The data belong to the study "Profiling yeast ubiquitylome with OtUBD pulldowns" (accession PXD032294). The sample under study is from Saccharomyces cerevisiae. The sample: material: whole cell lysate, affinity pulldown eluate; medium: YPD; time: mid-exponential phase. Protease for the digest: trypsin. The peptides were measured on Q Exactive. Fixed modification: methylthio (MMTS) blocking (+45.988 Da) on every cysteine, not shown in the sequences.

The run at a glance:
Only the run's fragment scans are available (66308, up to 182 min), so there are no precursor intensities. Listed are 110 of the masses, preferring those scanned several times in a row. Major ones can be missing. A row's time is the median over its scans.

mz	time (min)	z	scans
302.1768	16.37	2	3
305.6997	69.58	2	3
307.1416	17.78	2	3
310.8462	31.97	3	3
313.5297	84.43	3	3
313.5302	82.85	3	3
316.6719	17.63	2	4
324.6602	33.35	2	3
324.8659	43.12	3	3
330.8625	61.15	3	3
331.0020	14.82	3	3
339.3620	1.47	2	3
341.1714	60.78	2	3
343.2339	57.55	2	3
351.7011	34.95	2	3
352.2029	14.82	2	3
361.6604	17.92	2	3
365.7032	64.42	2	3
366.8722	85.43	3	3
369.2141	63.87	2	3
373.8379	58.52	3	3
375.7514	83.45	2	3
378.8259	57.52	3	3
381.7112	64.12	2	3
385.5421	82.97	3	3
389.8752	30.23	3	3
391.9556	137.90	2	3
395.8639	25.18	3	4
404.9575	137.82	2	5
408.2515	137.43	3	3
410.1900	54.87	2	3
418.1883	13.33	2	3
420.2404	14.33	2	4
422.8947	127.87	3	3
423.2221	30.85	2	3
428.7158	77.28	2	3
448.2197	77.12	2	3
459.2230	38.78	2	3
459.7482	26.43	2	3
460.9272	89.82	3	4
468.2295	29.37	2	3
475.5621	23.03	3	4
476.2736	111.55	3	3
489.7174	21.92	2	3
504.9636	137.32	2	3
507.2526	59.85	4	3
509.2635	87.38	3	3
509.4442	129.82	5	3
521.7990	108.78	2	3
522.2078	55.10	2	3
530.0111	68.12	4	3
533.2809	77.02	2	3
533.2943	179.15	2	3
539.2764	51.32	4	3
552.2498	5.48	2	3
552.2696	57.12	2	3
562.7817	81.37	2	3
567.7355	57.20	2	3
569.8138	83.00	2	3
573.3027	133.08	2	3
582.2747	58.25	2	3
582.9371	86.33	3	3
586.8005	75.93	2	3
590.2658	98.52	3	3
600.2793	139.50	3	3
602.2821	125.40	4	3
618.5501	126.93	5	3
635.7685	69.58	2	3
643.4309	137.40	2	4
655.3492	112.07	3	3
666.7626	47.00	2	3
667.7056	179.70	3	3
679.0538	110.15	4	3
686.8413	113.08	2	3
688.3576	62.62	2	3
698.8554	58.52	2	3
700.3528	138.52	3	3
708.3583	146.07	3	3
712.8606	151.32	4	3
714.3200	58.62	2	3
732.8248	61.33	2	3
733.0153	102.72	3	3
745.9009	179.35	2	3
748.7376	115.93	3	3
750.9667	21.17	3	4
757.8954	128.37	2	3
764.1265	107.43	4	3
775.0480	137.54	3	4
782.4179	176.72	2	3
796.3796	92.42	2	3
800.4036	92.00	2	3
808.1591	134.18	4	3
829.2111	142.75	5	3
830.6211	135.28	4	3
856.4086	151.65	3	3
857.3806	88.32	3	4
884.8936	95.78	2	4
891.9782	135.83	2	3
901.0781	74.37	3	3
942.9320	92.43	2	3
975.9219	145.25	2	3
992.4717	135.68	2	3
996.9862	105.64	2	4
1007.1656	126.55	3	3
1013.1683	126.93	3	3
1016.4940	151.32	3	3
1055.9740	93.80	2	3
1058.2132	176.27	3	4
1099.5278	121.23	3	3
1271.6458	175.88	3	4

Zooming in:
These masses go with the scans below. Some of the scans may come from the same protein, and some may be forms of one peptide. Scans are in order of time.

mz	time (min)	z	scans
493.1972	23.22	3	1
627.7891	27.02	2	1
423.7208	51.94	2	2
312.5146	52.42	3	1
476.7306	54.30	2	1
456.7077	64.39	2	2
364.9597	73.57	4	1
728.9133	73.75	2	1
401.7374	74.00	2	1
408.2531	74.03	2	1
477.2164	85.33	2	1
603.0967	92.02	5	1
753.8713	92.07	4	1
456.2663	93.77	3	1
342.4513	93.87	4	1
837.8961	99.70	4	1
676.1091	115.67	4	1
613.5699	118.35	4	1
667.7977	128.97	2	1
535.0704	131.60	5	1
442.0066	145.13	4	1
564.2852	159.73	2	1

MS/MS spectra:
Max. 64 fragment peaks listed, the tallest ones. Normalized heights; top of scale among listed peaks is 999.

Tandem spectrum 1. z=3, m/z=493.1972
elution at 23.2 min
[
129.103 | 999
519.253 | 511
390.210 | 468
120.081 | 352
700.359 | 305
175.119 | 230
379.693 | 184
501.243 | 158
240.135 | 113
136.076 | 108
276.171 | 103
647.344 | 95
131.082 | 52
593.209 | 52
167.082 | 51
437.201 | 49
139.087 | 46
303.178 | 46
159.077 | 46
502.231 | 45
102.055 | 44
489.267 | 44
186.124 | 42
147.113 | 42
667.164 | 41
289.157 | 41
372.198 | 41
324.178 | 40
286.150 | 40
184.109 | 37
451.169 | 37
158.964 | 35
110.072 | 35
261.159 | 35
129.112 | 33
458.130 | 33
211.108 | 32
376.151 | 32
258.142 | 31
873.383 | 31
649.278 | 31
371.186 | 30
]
ID: no reliable match

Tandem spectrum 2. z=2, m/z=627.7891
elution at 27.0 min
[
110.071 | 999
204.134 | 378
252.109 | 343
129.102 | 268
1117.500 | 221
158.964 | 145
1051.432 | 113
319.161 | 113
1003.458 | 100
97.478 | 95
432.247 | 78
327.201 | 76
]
ID: HNEEAQNLN(+0.98)GK
Estimated probability: 99%
Next best: nothing close
Annotated peaks:
| m/z | ion |
|---|---|
| 110.071 | H immonium |
| 129.102 | y1-H2O |
| 204.134 | y2 |
| 252.109 | b2 |
| 319.161 | y3 |
| 432.247 | y4 |
| 1003.458 | y9 |
| 1051.432 | b9 |
| 1117.500 | y10 |

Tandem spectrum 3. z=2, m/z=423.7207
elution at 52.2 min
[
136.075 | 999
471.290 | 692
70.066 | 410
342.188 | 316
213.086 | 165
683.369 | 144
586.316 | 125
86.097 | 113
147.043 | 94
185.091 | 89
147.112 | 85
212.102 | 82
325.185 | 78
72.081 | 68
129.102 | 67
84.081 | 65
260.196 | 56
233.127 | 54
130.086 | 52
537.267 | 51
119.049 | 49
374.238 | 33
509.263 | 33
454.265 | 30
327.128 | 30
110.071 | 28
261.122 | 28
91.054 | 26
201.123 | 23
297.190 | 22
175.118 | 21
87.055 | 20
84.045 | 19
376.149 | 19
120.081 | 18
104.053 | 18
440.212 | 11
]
ID: YPDPNIK
Estimated probability: 99%
Next best: nothing close
Annotated peaks:
| m/z | ion |
|---|---|
| 70.066 | P immonium |
| 84.081 | K-NH3 immonium |
| 86.097 | L/I immonium |
| 87.055 | N immonium |
| 129.102 | y1-H2O |
| 130.086 | y1-NH3 |
| 136.075 | Y immonium |
| 147.112 | y1 |
| 185.091 | int(PD-CO) |
| 212.102 | int(PN) |
| 213.086 | int(PD) |
| 233.127 | a2 |
| 260.196 | y2 |
| 261.122 | b2 |
| 325.185 | int(PNI) |
| 327.128 | int(DPN) |
| 342.188 | y6++ |
| 374.238 | y3 |
| 376.149 | b3 |
| 440.212 | int(DPNI) |
| 454.265 | y4-NH3 |
| 471.290 | y4 |
| 537.267 | int(PDPNI) |
| 586.316 | y5 |
| 683.369 | y6 |

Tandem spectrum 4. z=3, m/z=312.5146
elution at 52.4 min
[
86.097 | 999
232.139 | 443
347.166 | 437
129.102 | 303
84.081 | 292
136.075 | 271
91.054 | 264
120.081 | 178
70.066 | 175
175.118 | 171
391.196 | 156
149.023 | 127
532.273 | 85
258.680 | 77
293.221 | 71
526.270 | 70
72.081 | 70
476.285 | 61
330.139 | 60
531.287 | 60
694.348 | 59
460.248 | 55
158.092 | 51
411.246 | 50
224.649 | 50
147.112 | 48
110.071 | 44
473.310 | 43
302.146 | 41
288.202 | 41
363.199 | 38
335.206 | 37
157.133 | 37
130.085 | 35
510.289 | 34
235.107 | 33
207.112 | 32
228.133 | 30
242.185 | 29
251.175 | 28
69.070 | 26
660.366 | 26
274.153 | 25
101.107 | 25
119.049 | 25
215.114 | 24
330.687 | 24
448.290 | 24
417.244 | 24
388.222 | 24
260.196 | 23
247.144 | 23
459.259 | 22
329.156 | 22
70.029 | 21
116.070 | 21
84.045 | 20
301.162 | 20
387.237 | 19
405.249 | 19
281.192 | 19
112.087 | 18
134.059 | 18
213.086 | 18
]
ID: LKYALN(+0.98)GR
Estimated probability: 98%
Next best: nothing close
Annotated peaks:
| m/z | ion |
|---|---|
| 84.081 | K-NH3 immonium |
| 86.097 | L/I immonium |
| 101.107 | K immonium |
| 112.087 | R-NH3 immonium |
| 136.075 | Y immonium |
| 158.092 | y1-NH3 |
| 175.118 | y1 |
| 207.112 | int(YA-CO) |
| 215.114 | y2-NH3 |
| 232.139 | y2 |
| 235.107 | int(YA) |
| 242.185 | b2 |
| 329.156 | y3-H2O |
| 330.139 | y3-NH3 |
| 347.166 | y3 |
| 363.199 | int(KYA) |
| 387.237 | b3-H2O |
| 388.222 | b3-NH3 |
| 405.249 | b3 |
| 448.290 | a4 |
| 459.259 | b4-NH3 |
| 460.248 | y4 |
| 476.285 | b4 |
| 531.287 | y5 |
| 694.348 | y6 |

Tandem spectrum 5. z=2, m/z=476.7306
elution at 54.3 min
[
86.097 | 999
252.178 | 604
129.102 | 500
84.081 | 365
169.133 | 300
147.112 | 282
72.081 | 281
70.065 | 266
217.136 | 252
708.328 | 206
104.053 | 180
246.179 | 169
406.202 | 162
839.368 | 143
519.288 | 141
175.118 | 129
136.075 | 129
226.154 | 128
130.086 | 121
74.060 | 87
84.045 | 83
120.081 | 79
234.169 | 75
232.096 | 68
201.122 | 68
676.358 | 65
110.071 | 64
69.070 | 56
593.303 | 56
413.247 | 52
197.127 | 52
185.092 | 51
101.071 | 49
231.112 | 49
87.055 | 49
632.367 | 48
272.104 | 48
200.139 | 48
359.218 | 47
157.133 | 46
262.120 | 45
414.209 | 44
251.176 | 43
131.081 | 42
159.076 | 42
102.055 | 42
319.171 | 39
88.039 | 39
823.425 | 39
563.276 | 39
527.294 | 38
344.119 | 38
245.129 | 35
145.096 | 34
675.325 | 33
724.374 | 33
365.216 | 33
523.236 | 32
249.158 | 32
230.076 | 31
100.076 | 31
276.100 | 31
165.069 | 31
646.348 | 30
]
ID: IMDNNFAK
Estimated probability: 99%
Next best: nothing close
Annotated peaks:
| m/z | ion |
|---|---|
| 84.081 | K-NH3 immonium |
| 86.097 | L/I immonium |
| 87.055 | N immonium |
| 88.039 | D immonium |
| 104.053 | M immonium |
| 120.081 | F immonium |
| 129.102 | y1-H2O |
| 130.086 | y1-NH3 |
| 147.112 | y1 |
| 200.139 | y2-H2O |
| 201.122 | y2-NH3 |
| 217.136 | a2 |
| 245.129 | b2 |
| 344.119 | int(DNN) |
| 365.216 | y3 |
| 593.303 | y5 |
| 708.328 | y6 |
| 839.368 | y7 |

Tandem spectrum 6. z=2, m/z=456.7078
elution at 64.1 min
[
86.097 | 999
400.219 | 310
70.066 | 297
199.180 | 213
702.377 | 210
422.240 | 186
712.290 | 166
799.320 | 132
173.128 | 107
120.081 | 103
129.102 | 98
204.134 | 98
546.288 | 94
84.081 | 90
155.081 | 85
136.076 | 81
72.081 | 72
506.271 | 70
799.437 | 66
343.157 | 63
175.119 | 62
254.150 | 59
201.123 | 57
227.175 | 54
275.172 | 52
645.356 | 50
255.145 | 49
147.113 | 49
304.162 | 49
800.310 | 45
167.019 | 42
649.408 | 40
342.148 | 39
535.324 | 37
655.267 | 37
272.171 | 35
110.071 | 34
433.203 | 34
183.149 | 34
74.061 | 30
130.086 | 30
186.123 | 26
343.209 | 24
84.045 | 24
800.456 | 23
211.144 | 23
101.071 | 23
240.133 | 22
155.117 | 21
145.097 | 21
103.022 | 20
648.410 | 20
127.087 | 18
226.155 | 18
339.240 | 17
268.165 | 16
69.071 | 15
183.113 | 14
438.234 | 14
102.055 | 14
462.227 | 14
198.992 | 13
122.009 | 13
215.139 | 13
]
ID: LSGCYAPR
Estimated probability: 99%
Next best: nothing close
Annotated peaks:
| m/z | ion |
|---|---|
| 70.066 | P immonium |
| 86.097 | L/I immonium |
| 136.076 | Y immonium |
| 173.128 | a2 |
| 175.119 | y1 |
| 183.113 | b2-H2O |
| 201.123 | b2 |
| 240.133 | b3-H2O |
| 255.145 | y2-NH3 |
| 272.171 | y2 |
| 343.209 | y3 |
| 506.271 | y4 |
| 655.267 | y5 |
| 712.290 | y6 |
| 799.320 | y7 |

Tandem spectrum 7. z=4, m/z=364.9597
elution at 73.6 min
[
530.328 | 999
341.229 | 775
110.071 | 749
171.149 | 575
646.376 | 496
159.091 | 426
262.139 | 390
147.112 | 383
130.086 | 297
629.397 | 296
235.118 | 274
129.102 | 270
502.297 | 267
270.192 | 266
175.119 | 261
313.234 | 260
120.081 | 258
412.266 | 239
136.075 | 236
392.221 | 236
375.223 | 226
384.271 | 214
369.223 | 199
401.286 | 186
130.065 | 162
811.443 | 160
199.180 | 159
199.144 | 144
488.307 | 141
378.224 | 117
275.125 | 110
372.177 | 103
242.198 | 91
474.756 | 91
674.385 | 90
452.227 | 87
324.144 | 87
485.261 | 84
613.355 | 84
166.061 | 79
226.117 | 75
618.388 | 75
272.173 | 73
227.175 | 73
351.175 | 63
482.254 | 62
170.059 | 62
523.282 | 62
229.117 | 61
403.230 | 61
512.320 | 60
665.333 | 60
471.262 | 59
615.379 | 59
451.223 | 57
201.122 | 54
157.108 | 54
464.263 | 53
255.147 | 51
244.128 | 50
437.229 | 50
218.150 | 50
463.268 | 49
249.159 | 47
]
ID: RLAAPHHWLLDK
Estimated probability: 99%
Next best: nothing close
Annotated peaks:
| m/z | ion |
|---|---|
| 110.071 | H immonium |
| 129.102 | y1-H2O |
| 130.086 | y1-NH3 |
| 147.112 | y1 |
| 159.091 | W immonium |
| 199.180 | int(LL-CO) |
| 201.122 | int(LD-CO) |
| 227.175 | int(LL) |
| 229.117 | int(LD) |
| 235.118 | int(PH) |
| 242.198 | a2 |
| 244.128 | y2-H2O |
| 262.139 | y2 |
| 270.192 | b2 |
| 275.125 | int(HH) |
| 313.234 | a3 |
| 324.144 | int(HW) |
| 341.229 | b3 |
| 372.177 | int(PHH) |
| 375.223 | y3 |
| 384.271 | a4 |
| 392.221 | b7++ |
| 412.266 | b4 |
| 437.229 | int(HWL) |
| 474.756 | y7++ |
| 485.261 | b8++ |
| 488.307 | y4 |
| 523.282 | y8++ |
| 646.376 | b6 |
| 674.385 | y5 |
| 811.443 | y6 |

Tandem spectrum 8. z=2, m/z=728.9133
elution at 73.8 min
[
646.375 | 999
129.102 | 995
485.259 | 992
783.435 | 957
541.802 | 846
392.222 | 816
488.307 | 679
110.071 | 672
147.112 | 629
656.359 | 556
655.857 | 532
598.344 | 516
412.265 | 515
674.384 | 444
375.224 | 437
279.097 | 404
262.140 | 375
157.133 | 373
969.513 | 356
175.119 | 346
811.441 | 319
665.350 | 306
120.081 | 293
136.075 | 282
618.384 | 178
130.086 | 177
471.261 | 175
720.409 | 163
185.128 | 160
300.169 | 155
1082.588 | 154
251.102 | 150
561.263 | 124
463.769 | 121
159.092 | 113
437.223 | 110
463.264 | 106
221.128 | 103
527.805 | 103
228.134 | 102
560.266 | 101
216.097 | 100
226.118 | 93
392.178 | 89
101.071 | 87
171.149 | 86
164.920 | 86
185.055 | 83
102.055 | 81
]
Same neutral mass as scan 7, at another charge and at about the same time. Recurring here: that scan's b7++, b8++, y1, y2, y3, y4, y5 and y6.
ID: RLAAPHHWLLDK
Estimated probability: 99%
Next best: nothing close
Annotated peaks:
| m/z | ion |
|---|---|
| 110.071 | H immonium |
| 129.102 | y1-H2O |
| 130.086 | y1-NH3 |
| 147.112 | y1 |
| 157.133 | int(LA-CO) |
| 159.092 | W immonium |
| 185.128 | int(LA) |
| 262.140 | y2 |
| 300.169 | int(WL) |
| 375.224 | y3 |
| 392.222 | b7++ |
| 412.265 | b4 |
| 485.259 | b8++ |
| 488.307 | y4 |
| 541.802 | b9++ |
| 598.344 | b10++ |
| 618.384 | a6 |
| 646.375 | b6 |
| 655.857 | b11++ |
| 656.359 | b11++ 13C |
| 674.384 | y5 |
| 783.435 | b7 |
| 811.441 | y6 |
| 969.513 | b8 |
| 1082.588 | b9 |

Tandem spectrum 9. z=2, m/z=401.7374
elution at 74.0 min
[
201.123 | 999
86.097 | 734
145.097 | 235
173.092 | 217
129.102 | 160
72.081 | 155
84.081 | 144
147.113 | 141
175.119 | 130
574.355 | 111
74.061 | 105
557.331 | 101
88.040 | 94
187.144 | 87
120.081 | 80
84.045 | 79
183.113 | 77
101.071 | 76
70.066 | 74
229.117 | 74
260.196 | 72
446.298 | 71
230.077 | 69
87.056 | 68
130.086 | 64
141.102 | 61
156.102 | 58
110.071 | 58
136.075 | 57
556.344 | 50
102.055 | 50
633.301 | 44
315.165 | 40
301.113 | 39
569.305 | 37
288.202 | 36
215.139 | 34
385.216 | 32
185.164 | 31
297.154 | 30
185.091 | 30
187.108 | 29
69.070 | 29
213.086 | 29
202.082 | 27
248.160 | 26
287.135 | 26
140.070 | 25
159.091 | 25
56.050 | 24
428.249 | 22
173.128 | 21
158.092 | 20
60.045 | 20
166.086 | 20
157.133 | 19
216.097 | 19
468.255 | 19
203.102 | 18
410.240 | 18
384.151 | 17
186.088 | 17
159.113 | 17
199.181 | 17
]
ID: DIQSVLK
Estimated probability: 50%
Next best: nothing close
Annotated peaks:
| m/z | ion |
|---|---|
| 60.045 | S immonium |
| 72.081 | V immonium |
| 84.045 | Q-NH3 immonium |
| 84.081 | K-NH3 immonium |
| 86.097 | L/I immonium |
| 88.040 | a1 |
| 101.071 | Q immonium |
| 129.102 | y1-H2O |
| 130.086 | y1-NH3 |
| 147.113 | y1 |
| 159.113 | int(SV-CO) |
| 187.108 | int(SV) |
| 201.123 | a2 |
| 215.139 | y4-NH3++ |
| 216.097 | int(QS) |
| 229.117 | b2 |
| 260.196 | y2 |
| 297.154 | int(QSV-H2O) |
| 315.165 | int(QSV) |
| 428.249 | int(IQSV) |
| 446.298 | y4 |
| 556.344 | y5-H2O |
| 557.331 | y5-NH3 |
| 574.355 | y5 |

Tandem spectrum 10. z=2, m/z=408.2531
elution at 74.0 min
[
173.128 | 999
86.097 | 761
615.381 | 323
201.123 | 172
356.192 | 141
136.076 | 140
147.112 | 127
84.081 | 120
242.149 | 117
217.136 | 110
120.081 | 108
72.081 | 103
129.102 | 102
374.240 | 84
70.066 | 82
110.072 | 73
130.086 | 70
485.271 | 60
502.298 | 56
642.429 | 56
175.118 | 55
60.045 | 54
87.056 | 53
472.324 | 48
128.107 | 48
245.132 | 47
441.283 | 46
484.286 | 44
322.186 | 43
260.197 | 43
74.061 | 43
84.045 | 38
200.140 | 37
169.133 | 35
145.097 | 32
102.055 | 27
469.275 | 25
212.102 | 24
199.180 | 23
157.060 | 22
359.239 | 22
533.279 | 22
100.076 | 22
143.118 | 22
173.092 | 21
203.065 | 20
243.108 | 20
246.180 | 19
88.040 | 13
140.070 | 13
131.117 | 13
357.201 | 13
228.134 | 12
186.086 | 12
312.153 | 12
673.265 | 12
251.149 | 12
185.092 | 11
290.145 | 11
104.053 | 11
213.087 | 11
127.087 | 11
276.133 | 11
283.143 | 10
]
ID: SILQNIK
Estimated probability: 65%
Next best: SILQNLK [35%]
The sequence fits with Ile and with Leu.
Annotated peaks under the best match:
| m/z | ion |
|---|---|
| 60.045 | a1 |
| 84.045 | Q-NH3 immonium |
| 84.081 | K-NH3 immonium |
| 86.097 | L/I immonium |
| 87.056 | N immonium |
| 129.102 | y1-H2O |
| 130.086 | y1-NH3 |
| 147.112 | y1 |
| 173.128 | a2 |
| 200.140 | int(NI-CO) |
| 201.123 | b2 |
| 228.134 | int(NI) |
| 242.149 | int(LQ) |
| 243.108 | int(QN) |
| 260.197 | y2 |
| 356.192 | int(LQN) |
| 374.240 | y3 |
| 469.275 | int(ILQN) |
| 484.286 | y4-H2O |
| 485.271 | y4-NH3 |
| 502.298 | y4 |
| 615.381 | y5 |

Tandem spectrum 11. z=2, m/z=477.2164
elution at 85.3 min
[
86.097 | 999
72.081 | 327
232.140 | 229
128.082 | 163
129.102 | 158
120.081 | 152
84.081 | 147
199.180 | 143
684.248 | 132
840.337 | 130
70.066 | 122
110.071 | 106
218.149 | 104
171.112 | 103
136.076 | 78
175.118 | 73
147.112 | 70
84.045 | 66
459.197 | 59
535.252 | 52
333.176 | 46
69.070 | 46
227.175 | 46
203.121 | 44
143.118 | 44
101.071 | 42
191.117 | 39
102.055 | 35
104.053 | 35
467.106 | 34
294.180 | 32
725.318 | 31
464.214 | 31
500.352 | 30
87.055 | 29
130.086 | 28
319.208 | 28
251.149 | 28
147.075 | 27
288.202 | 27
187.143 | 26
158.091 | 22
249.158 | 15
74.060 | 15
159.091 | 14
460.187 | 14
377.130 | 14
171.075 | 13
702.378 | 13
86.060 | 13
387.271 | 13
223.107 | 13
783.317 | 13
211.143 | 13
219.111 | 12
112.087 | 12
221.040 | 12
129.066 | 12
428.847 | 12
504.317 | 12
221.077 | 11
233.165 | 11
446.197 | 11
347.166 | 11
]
ID: IGVCAMDAK
Estimated probability: 99%
Next best: nothing close
Annotated peaks:
| m/z | ion |
|---|---|
| 72.081 | V immonium |
| 84.081 | K-NH3 immonium |
| 86.097 | L/I immonium |
| 104.053 | M immonium |
| 129.102 | y1-H2O |
| 130.086 | y1-NH3 |
| 143.118 | a2 |
| 147.112 | y1 |
| 171.112 | b2 |
| 218.149 | y2 |
| 221.040 | int(CA) |
| 333.176 | y3 |
| 377.130 | int(GVCA) |
| 464.214 | y4 |
| 467.106 | int(CAMD) |
| 535.252 | y5 |
| 684.248 | y6 |
| 783.317 | y7 |
| 840.337 | y8 |

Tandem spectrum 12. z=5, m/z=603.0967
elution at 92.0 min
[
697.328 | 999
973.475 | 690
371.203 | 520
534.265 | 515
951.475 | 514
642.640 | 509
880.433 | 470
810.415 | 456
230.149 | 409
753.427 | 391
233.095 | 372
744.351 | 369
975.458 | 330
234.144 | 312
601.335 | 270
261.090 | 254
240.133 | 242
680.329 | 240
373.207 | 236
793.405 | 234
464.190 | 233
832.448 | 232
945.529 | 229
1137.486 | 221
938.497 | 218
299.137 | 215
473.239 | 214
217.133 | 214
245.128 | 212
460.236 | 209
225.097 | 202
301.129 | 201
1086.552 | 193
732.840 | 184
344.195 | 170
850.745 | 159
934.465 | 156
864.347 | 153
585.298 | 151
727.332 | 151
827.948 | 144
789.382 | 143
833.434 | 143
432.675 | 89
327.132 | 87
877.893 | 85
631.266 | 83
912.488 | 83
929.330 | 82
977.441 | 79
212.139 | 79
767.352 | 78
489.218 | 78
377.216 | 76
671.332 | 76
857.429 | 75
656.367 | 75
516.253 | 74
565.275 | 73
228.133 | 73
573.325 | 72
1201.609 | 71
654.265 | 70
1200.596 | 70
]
ID: TMTKPFVEKPVDGEDHNIYIYYHSK
Estimated probability: 99%
Next best: nothing close
Annotated peaks:
| m/z | ion |
|---|---|
| 233.095 | b2 |
| 234.144 | y2 |
| 344.195 | int(PFV) |
| 371.203 | y3 |
| 464.190 | int(YYH) |
| 473.239 | int(PFVE) |
| 516.253 | y4-H2O |
| 534.265 | y4 |
| 601.335 | int(PFVEK) |
| 642.640 | b17+++ |
| 680.329 | b18+++ |
| 697.328 | y5 |
| 810.415 | y6 |
| 850.745 | y21+++ |
| 934.465 | b8 |
| 973.475 | y7 |
| 975.458 | y16++ |
| 1086.552 | y8 |
| 1200.596 | y9 |
| 1201.609 | y9 13C |

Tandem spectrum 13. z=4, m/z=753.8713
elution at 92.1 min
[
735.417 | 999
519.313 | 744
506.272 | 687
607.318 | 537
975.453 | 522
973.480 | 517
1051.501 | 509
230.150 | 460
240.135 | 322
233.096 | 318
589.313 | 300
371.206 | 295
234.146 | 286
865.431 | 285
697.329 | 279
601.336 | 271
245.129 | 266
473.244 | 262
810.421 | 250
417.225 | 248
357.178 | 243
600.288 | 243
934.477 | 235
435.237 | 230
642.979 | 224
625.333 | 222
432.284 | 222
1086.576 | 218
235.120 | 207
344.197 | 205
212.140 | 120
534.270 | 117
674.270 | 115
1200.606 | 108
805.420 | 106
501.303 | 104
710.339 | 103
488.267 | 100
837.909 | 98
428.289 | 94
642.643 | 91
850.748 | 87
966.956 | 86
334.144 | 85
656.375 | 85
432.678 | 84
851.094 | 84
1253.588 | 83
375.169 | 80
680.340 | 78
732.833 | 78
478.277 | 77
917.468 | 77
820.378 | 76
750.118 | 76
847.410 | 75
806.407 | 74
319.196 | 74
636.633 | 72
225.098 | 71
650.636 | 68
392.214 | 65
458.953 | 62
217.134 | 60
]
ID: TMTKPFVEKPVDGEDHNIYIYYHSK isolated at M+1
Estimated probability: 99%
Next best: nothing close
Annotated peaks:
| m/z | ion |
|---|---|
| 233.096 | b2 |
| 234.146 | y2 |
| 334.144 | b3 |
| 344.197 | int(PFV) |
| 371.206 | y3 |
| 473.244 | int(PFVE) |
| 534.270 | y4 |
| 601.336 | int(PFVEK) |
| 642.643 | b17+++ |
| 642.979 | b17+++ 13C |
| 650.636 | y16+++ |
| 680.340 | b18+++ |
| 697.329 | y5 |
| 805.420 | b7 |
| 810.421 | y6 |
| 837.909 | b15++ |
| 850.748 | y21+++ |
| 934.477 | b8 |
| 966.956 | y16-NH3++ |
| 973.480 | y7 |
| 975.453 | y16++ |
| 1086.576 | y8 |
| 1200.606 | y9 |

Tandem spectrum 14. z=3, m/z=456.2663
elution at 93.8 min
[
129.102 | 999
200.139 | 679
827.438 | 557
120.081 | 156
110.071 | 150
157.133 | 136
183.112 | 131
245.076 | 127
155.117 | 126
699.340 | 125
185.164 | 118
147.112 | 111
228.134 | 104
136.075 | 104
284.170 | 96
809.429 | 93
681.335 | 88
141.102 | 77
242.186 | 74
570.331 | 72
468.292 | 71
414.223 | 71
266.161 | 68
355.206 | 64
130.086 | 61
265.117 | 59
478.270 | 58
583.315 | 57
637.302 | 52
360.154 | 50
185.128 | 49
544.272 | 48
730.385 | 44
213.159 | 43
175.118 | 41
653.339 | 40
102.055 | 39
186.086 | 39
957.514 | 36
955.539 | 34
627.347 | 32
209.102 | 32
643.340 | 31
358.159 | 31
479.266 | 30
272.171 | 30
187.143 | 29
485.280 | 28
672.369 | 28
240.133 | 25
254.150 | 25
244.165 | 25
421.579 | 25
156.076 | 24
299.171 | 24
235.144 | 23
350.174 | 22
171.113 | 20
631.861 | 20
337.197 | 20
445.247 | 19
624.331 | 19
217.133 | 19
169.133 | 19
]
ID: NIALKPFDIAHK
Estimated probability: 99%
Next best: nothing close
Annotated peaks:
| m/z | ion |
|---|---|
| 110.071 | H immonium |
| 120.081 | F immonium |
| 129.102 | y1-H2O |
| 130.086 | y1-NH3 |
| 147.112 | y1 |
| 157.133 | int(IA-CO) |
| 185.128 | int(IA) |
| 200.139 | a2 |
| 209.102 | int(AH) |
| 228.134 | b2 |
| 242.186 | int(LK) |
| 266.161 | y2-H2O |
| 284.170 | y2 |
| 299.171 | b3 |
| 337.197 | y3-H2O |
| 355.206 | y3 |
| 360.154 | int(PFD) |
| 414.223 | y7++ |
| 468.292 | y4 |
| 478.270 | y8++ |
| 544.272 | int(PFDIA) |
| 570.331 | y10++ |
| 583.315 | y5 |
| 681.335 | int(PFDIAH) |
| 730.385 | y6 |
| 809.429 | y7-H2O |
| 827.438 | y7 |
| 955.539 | y8 |

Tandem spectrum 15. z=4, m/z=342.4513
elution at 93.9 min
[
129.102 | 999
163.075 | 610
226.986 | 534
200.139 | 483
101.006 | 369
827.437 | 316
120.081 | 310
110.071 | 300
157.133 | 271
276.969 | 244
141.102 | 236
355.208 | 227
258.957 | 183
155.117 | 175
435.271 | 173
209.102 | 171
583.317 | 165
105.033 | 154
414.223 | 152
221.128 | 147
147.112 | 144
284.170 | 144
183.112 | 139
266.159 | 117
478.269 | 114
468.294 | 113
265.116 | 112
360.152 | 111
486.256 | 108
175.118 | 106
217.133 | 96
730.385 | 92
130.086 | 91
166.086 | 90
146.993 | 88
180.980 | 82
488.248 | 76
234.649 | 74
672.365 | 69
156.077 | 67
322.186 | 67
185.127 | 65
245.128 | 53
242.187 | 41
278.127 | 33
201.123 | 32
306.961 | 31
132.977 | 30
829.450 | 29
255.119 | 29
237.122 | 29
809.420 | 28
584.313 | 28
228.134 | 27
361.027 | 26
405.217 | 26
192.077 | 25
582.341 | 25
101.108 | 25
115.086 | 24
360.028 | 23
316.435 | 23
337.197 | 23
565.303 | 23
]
Same neutral mass as scan 14, at another charge and at about the same time. The peaks in common include scan 14's y2, y3, y4, y5, y6, y7, y7++ and y8++.
ID: NIALKPFDIAHK
Estimated probability: 99%
Next best: nothing close
Annotated peaks:
| m/z | ion |
|---|---|
| 101.108 | K immonium |
| 110.071 | H immonium |
| 120.081 | F immonium |
| 129.102 | y1-H2O |
| 130.086 | y1-NH3 |
| 147.112 | y1 |
| 200.139 | a2 |
| 228.134 | b2 |
| 234.649 | y4++ |
| 266.159 | y2-H2O |
| 284.170 | y2 |
| 322.186 | int(IAH) |
| 337.197 | y3-H2O |
| 355.208 | y3 |
| 360.152 | int(PFD) |
| 405.217 | y7-H2O++ |
| 414.223 | y7++ |
| 468.294 | y4 |
| 478.269 | y8++ |
| 488.248 | int(KPFD) |
| 565.303 | y5-H2O |
| 583.317 | y5 |
| 730.385 | y6 |
| 809.420 | y7-H2O |
| 827.437 | y7 |

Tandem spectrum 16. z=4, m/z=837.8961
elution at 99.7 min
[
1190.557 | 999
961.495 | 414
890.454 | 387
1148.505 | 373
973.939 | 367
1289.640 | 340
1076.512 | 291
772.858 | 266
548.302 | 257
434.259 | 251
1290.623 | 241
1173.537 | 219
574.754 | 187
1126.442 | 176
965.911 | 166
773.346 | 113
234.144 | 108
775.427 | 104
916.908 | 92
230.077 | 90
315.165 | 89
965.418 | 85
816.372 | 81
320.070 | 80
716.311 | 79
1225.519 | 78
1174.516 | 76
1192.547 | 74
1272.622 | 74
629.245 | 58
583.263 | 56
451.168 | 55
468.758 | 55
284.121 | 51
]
ID: KADSESKSEADPEGLSNSNIVNDADNINSISK
Estimated probability: 99%
Next best: nothing close
Annotated peaks:
| m/z | ion |
|---|---|
| 230.077 | int(ND) |
| 234.144 | y2 |
| 284.121 | int(ADP) |
| 315.165 | b3 |
| 434.259 | y4 |
| 548.302 | y5 |
| 574.754 | b11++ |
| 716.311 | b14++ |
| 772.858 | b15++ |
| 775.427 | y7 |
| 816.372 | b16++ |
| 890.454 | y8 |
| 916.908 | b18++ |
| 961.495 | y9 |
| 965.418 | b19-NH3++ |
| 973.939 | b19++ |
| 1076.512 | y10 |
| 1148.505 | b11 |
| 1173.537 | y11-NH3 |
| 1190.557 | y11 |
| 1289.640 | y12 |

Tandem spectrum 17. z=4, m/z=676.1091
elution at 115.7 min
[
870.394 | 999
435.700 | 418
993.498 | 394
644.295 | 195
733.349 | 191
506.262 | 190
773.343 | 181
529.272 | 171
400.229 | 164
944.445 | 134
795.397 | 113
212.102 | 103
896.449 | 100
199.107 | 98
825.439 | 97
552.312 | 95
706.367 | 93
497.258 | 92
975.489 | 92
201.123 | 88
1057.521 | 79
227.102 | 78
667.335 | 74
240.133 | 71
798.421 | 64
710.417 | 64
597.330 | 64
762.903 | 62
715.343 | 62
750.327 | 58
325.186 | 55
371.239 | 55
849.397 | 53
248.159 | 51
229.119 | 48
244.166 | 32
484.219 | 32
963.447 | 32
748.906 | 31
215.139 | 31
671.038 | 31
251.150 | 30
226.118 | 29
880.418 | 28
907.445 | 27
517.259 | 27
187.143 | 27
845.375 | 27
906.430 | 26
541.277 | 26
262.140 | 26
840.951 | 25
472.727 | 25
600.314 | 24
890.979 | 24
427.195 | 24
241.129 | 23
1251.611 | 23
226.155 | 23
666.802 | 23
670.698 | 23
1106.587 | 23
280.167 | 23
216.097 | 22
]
ID: TRLPEIDKEGQSGIALPTQDYTLR
Estimated probability: 99%
Next best: nothing close
Annotated peaks:
| m/z | ion |
|---|---|
| 241.129 | b2-NH3 |
| 371.239 | b3 |
| 497.258 | y8++ |
| 552.312 | y4 |
| 597.330 | b5 |
| 667.335 | y5 |
| 706.367 | b13++ |
| 710.417 | b6 |
| 762.903 | b14++ |
| 795.397 | y6 |
| 798.421 | b15++ |
| 825.439 | b7 |
| 896.449 | y7 |
| 975.489 | y8-H2O |
| 993.498 | y8 |
| 1106.587 | y9 |

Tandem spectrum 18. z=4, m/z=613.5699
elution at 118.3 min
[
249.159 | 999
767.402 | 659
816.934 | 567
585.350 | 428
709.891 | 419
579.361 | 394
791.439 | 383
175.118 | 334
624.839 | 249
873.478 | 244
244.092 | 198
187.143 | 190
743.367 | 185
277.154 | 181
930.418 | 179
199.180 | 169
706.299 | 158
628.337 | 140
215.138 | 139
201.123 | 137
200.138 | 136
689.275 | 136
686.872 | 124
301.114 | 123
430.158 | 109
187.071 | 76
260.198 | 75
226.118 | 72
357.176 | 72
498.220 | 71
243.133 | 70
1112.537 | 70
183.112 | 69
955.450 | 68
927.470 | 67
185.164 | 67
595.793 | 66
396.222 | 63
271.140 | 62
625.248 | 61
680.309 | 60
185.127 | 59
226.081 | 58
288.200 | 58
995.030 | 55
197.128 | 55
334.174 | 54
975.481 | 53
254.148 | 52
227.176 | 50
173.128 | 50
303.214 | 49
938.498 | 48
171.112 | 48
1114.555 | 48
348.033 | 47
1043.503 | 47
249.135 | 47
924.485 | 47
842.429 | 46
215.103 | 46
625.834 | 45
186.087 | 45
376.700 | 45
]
ID: YIGENELVDGISVRDPDYLKR
Estimated probability: 99%
Next best: nothing close
Annotated peaks:
| m/z | ion |
|---|---|
| 171.112 | int(IG) |
| 173.128 | int(IS-CO) |
| 175.118 | y1 |
| 183.112 | int(IS-H2O) |
| 187.071 | int(GE) |
| 200.138 | y3-NH3++ |
| 201.123 | int(IS) |
| 215.103 | int(VD) |
| 215.138 | int(EL-CO) |
| 226.081 | int(EN-H2O) |
| 243.133 | int(EL) |
| 244.092 | int(EN) |
| 249.159 | a2 |
| 277.154 | b2 |
| 301.114 | int(GEN) |
| 303.214 | y2 |
| 334.174 | b3 |
| 357.176 | int(NEL) |
| 396.222 | y6++ |
| 430.158 | int(GENE) |
| 579.361 | y4 |
| 624.839 | y10++ |
| 689.275 | b6-NH3 |
| 706.299 | b6 |
| 709.891 | y12++ |
| 767.402 | y13++ |
| 791.439 | y6 |
| 816.934 | y14++ |
| 873.478 | y15++ |
| 995.030 | y17++ |

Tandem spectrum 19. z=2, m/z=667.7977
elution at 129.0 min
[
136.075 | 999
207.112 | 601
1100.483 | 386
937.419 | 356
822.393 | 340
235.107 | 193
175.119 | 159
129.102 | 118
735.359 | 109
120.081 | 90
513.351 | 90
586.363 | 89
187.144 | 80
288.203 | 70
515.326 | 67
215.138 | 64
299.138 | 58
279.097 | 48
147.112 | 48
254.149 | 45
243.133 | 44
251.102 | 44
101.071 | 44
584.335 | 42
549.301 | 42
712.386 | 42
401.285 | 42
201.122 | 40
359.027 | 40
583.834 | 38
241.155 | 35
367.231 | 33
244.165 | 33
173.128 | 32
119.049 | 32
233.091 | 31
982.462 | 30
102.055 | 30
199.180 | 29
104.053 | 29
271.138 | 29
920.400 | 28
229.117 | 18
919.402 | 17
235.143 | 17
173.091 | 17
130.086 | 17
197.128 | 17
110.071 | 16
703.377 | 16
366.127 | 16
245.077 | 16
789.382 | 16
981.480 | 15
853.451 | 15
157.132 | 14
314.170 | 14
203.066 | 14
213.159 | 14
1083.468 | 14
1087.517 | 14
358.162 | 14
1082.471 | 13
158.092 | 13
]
ID: AYYDSCANILR
Estimated probability: 99%
Next best: nothing close
Annotated peaks:
| m/z | ion |
|---|---|
| 136.075 | Y immonium |
| 158.092 | y1-NH3 |
| 175.119 | y1 |
| 203.066 | int(DS) |
| 207.112 | a2 |
| 235.107 | b2 |
| 251.102 | int(YD-CO) |
| 279.097 | int(YD) |
| 288.203 | y2 |
| 366.127 | int(YDS) |
| 401.285 | y3 |
| 515.326 | y4 |
| 586.363 | y5 |
| 735.359 | y6 |
| 822.393 | y7 |
| 919.402 | y8-H2O |
| 920.400 | y8-NH3 |
| 937.419 | y8 |
| 1082.471 | y9-H2O |
| 1083.468 | y9-H2O 13C |
| 1100.483 | y9 |

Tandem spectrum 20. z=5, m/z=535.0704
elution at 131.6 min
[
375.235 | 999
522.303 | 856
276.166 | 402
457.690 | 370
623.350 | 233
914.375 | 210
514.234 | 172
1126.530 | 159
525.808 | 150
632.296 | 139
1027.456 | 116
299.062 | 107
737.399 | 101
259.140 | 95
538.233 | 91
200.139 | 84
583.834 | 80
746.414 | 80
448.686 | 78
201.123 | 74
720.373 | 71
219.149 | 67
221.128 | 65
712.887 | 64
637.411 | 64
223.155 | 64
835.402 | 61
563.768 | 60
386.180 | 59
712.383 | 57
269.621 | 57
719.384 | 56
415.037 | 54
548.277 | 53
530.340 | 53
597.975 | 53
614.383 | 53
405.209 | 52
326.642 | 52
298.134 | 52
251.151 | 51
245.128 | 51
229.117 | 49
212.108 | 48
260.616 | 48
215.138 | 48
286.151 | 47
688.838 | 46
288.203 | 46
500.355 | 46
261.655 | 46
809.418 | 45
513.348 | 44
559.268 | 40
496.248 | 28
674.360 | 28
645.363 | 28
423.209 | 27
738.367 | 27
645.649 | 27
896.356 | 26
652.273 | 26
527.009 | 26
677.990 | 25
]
ID: ERHDGGFDLVHIKDSLDNTFVTR
Estimated probability: 99%
Next best: nothing close
Annotated peaks:
| m/z | ion |
|---|---|
| 201.123 | int(SL) |
| 212.108 | b3++ |
| 223.155 | int(HI-CO) |
| 229.117 | int(DL) |
| 251.151 | int(HI) |
| 259.140 | y2-NH3 |
| 260.616 | b4-H2O++ |
| 261.655 | y4++ |
| 269.621 | b4++ |
| 276.166 | y2 |
| 286.151 | b2 |
| 298.134 | b5++ |
| 326.642 | b6++ |
| 375.235 | y3 |
| 423.209 | b3 |
| 448.686 | b8-H2O++ |
| 457.690 | b8++ |
| 514.234 | b9++ |
| 522.303 | y4 |
| 538.233 | b4 |
| 563.768 | b10++ |
| 623.350 | y5 |
| 632.296 | b11++ |
| 645.649 | b17+++ |
| 652.273 | b6 |
| 688.838 | b12++ |
| 719.384 | y6-H2O |
| 720.373 | y6-NH3 |
| 737.399 | y6 |
| 835.402 | y7-NH3 |
| 896.356 | b8-H2O |
| 914.375 | b8 |
| 1027.456 | b9 |
| 1126.530 | b10 |

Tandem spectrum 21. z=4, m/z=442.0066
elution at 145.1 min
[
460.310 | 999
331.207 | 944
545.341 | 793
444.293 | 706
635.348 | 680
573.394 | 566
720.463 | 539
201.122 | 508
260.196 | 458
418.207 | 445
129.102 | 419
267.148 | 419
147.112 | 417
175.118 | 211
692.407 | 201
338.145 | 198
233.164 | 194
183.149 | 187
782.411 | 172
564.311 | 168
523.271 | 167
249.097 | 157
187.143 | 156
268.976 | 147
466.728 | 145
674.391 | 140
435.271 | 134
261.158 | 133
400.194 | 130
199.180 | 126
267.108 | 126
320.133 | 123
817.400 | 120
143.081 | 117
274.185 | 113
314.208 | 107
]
ID: FKHSFTSPIFISLLK
Estimated probability: 99%
Next best: nothing close
Annotated peaks:
| m/z | ion |
|---|---|
| 129.102 | y1-H2O |
| 147.112 | y1 |
| 187.143 | y3++ |
| 260.196 | y2 |
| 314.208 | int(ISL) |
| 418.207 | b7++ |
| 460.310 | y4 |
| 466.728 | b8++ |
| 523.271 | b9++ |
| 573.394 | y5 |
| 720.463 | y6 |
| 817.400 | b7-H2O |

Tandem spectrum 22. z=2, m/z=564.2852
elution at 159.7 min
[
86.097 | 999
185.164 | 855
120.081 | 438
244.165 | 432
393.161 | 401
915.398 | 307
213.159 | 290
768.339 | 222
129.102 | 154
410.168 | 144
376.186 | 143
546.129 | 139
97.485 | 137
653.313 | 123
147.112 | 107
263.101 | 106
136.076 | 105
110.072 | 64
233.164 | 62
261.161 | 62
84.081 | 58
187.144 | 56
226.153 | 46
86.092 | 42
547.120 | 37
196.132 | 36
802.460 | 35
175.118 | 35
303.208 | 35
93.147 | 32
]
ID: VLFDFICPK
Estimated probability: 99%
Next best: nothing close
Annotated peaks:
| m/z | ion |
|---|---|
| 84.081 | K-NH3 immonium |
| 86.097 | L/I immonium |
| 120.081 | F immonium |
| 129.102 | y1-H2O |
| 147.112 | y1 |
| 185.164 | a2 |
| 213.159 | b2 |
| 226.153 | y2-H2O |
| 233.164 | int(LF-CO) |
| 244.165 | y2 |
| 261.161 | int(LF) |
| 263.101 | int(FD) |
| 376.186 | int(LFD) |
| 393.161 | y3 |
| 410.168 | int(FDF) |
| 653.313 | y5 |
| 768.339 | y6 |
| 915.398 | y7 |

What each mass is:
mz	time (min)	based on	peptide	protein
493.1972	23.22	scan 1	no label	-
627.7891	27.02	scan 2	HNEEAQNLN(+0.98)GK	RFC1
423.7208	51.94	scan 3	YPDPNIK	RPS4B
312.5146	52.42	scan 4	LKYALN(+0.98)GR	RPS4B
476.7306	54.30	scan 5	IMDNNFAK	VIP1
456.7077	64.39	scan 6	LSGCYAPR	RPS4B
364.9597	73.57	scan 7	RLAAPHHWLLDK	RPS4B
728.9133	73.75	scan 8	RLAAPHHWLLDK	RPS4B
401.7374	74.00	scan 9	DIQSVLK (uncertain)	SOK2, if the peptide is right
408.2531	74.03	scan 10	SILQNIK (I or L uncertain)	VIP1 (or a close relative)
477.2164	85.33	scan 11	IGVCAMDAK	VIP1
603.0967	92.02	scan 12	TMTKPFVEKPVDGEDHNIYIYYHSK	VIP1
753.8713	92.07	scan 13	TMTKPFVEKPVDGEDHNIYIYYHSK isolated at M+1	VIP1
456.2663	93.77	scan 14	NIALKPFDIAHK	RFC1
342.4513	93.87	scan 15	NIALKPFDIAHK	RFC1
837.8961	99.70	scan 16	KADSESKSEADPEGLSNSNIVNDADNINSISK	VIP1
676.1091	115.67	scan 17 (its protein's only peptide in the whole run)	TRLPEIDKEGQSGIALPTQDYTLR	SPC105 (rests on one peptide)
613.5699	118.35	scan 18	YIGENELVDGISVRDPDYLKR	MIC26
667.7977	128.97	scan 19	AYYDSCANILR	VIP1
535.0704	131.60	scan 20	ERHDGGFDLVHIKDSLDNTFVTR	RPS4B
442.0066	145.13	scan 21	FKHSFTSPIFISLLK	VIP1
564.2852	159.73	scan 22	VLFDFICPK	VIP1

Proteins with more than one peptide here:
- Scans 2, 14 and 15: 2 peptides of Replication factor C subunit 1 (RFC1, P38630). These scans cover residues 407-417 and 546-557 of its 861 residues.
- Scans 3, 4, 6, 7, 8 and 20: 5 peptides of Small ribosomal subunit protein eS4B (RPS4B, P0CX36). These scans cover residues 11-30, 52-59, 149-155 and 199-221 of its 261 residues.
- Scans 5, 10, 11, 12, 13, 16, 19, 21 and 22: 8 peptides of Inositol hexakisphosphate and diphosphoinositol-pentakisphosphate kinase (VIP1, Q06685). These scans cover residues 111-142, 190-198, 343-367, 499-509, 557-571, 674-680, 775-782 and 937-945 of its 1146 residues. 1 of the peptides could also come from a close relative.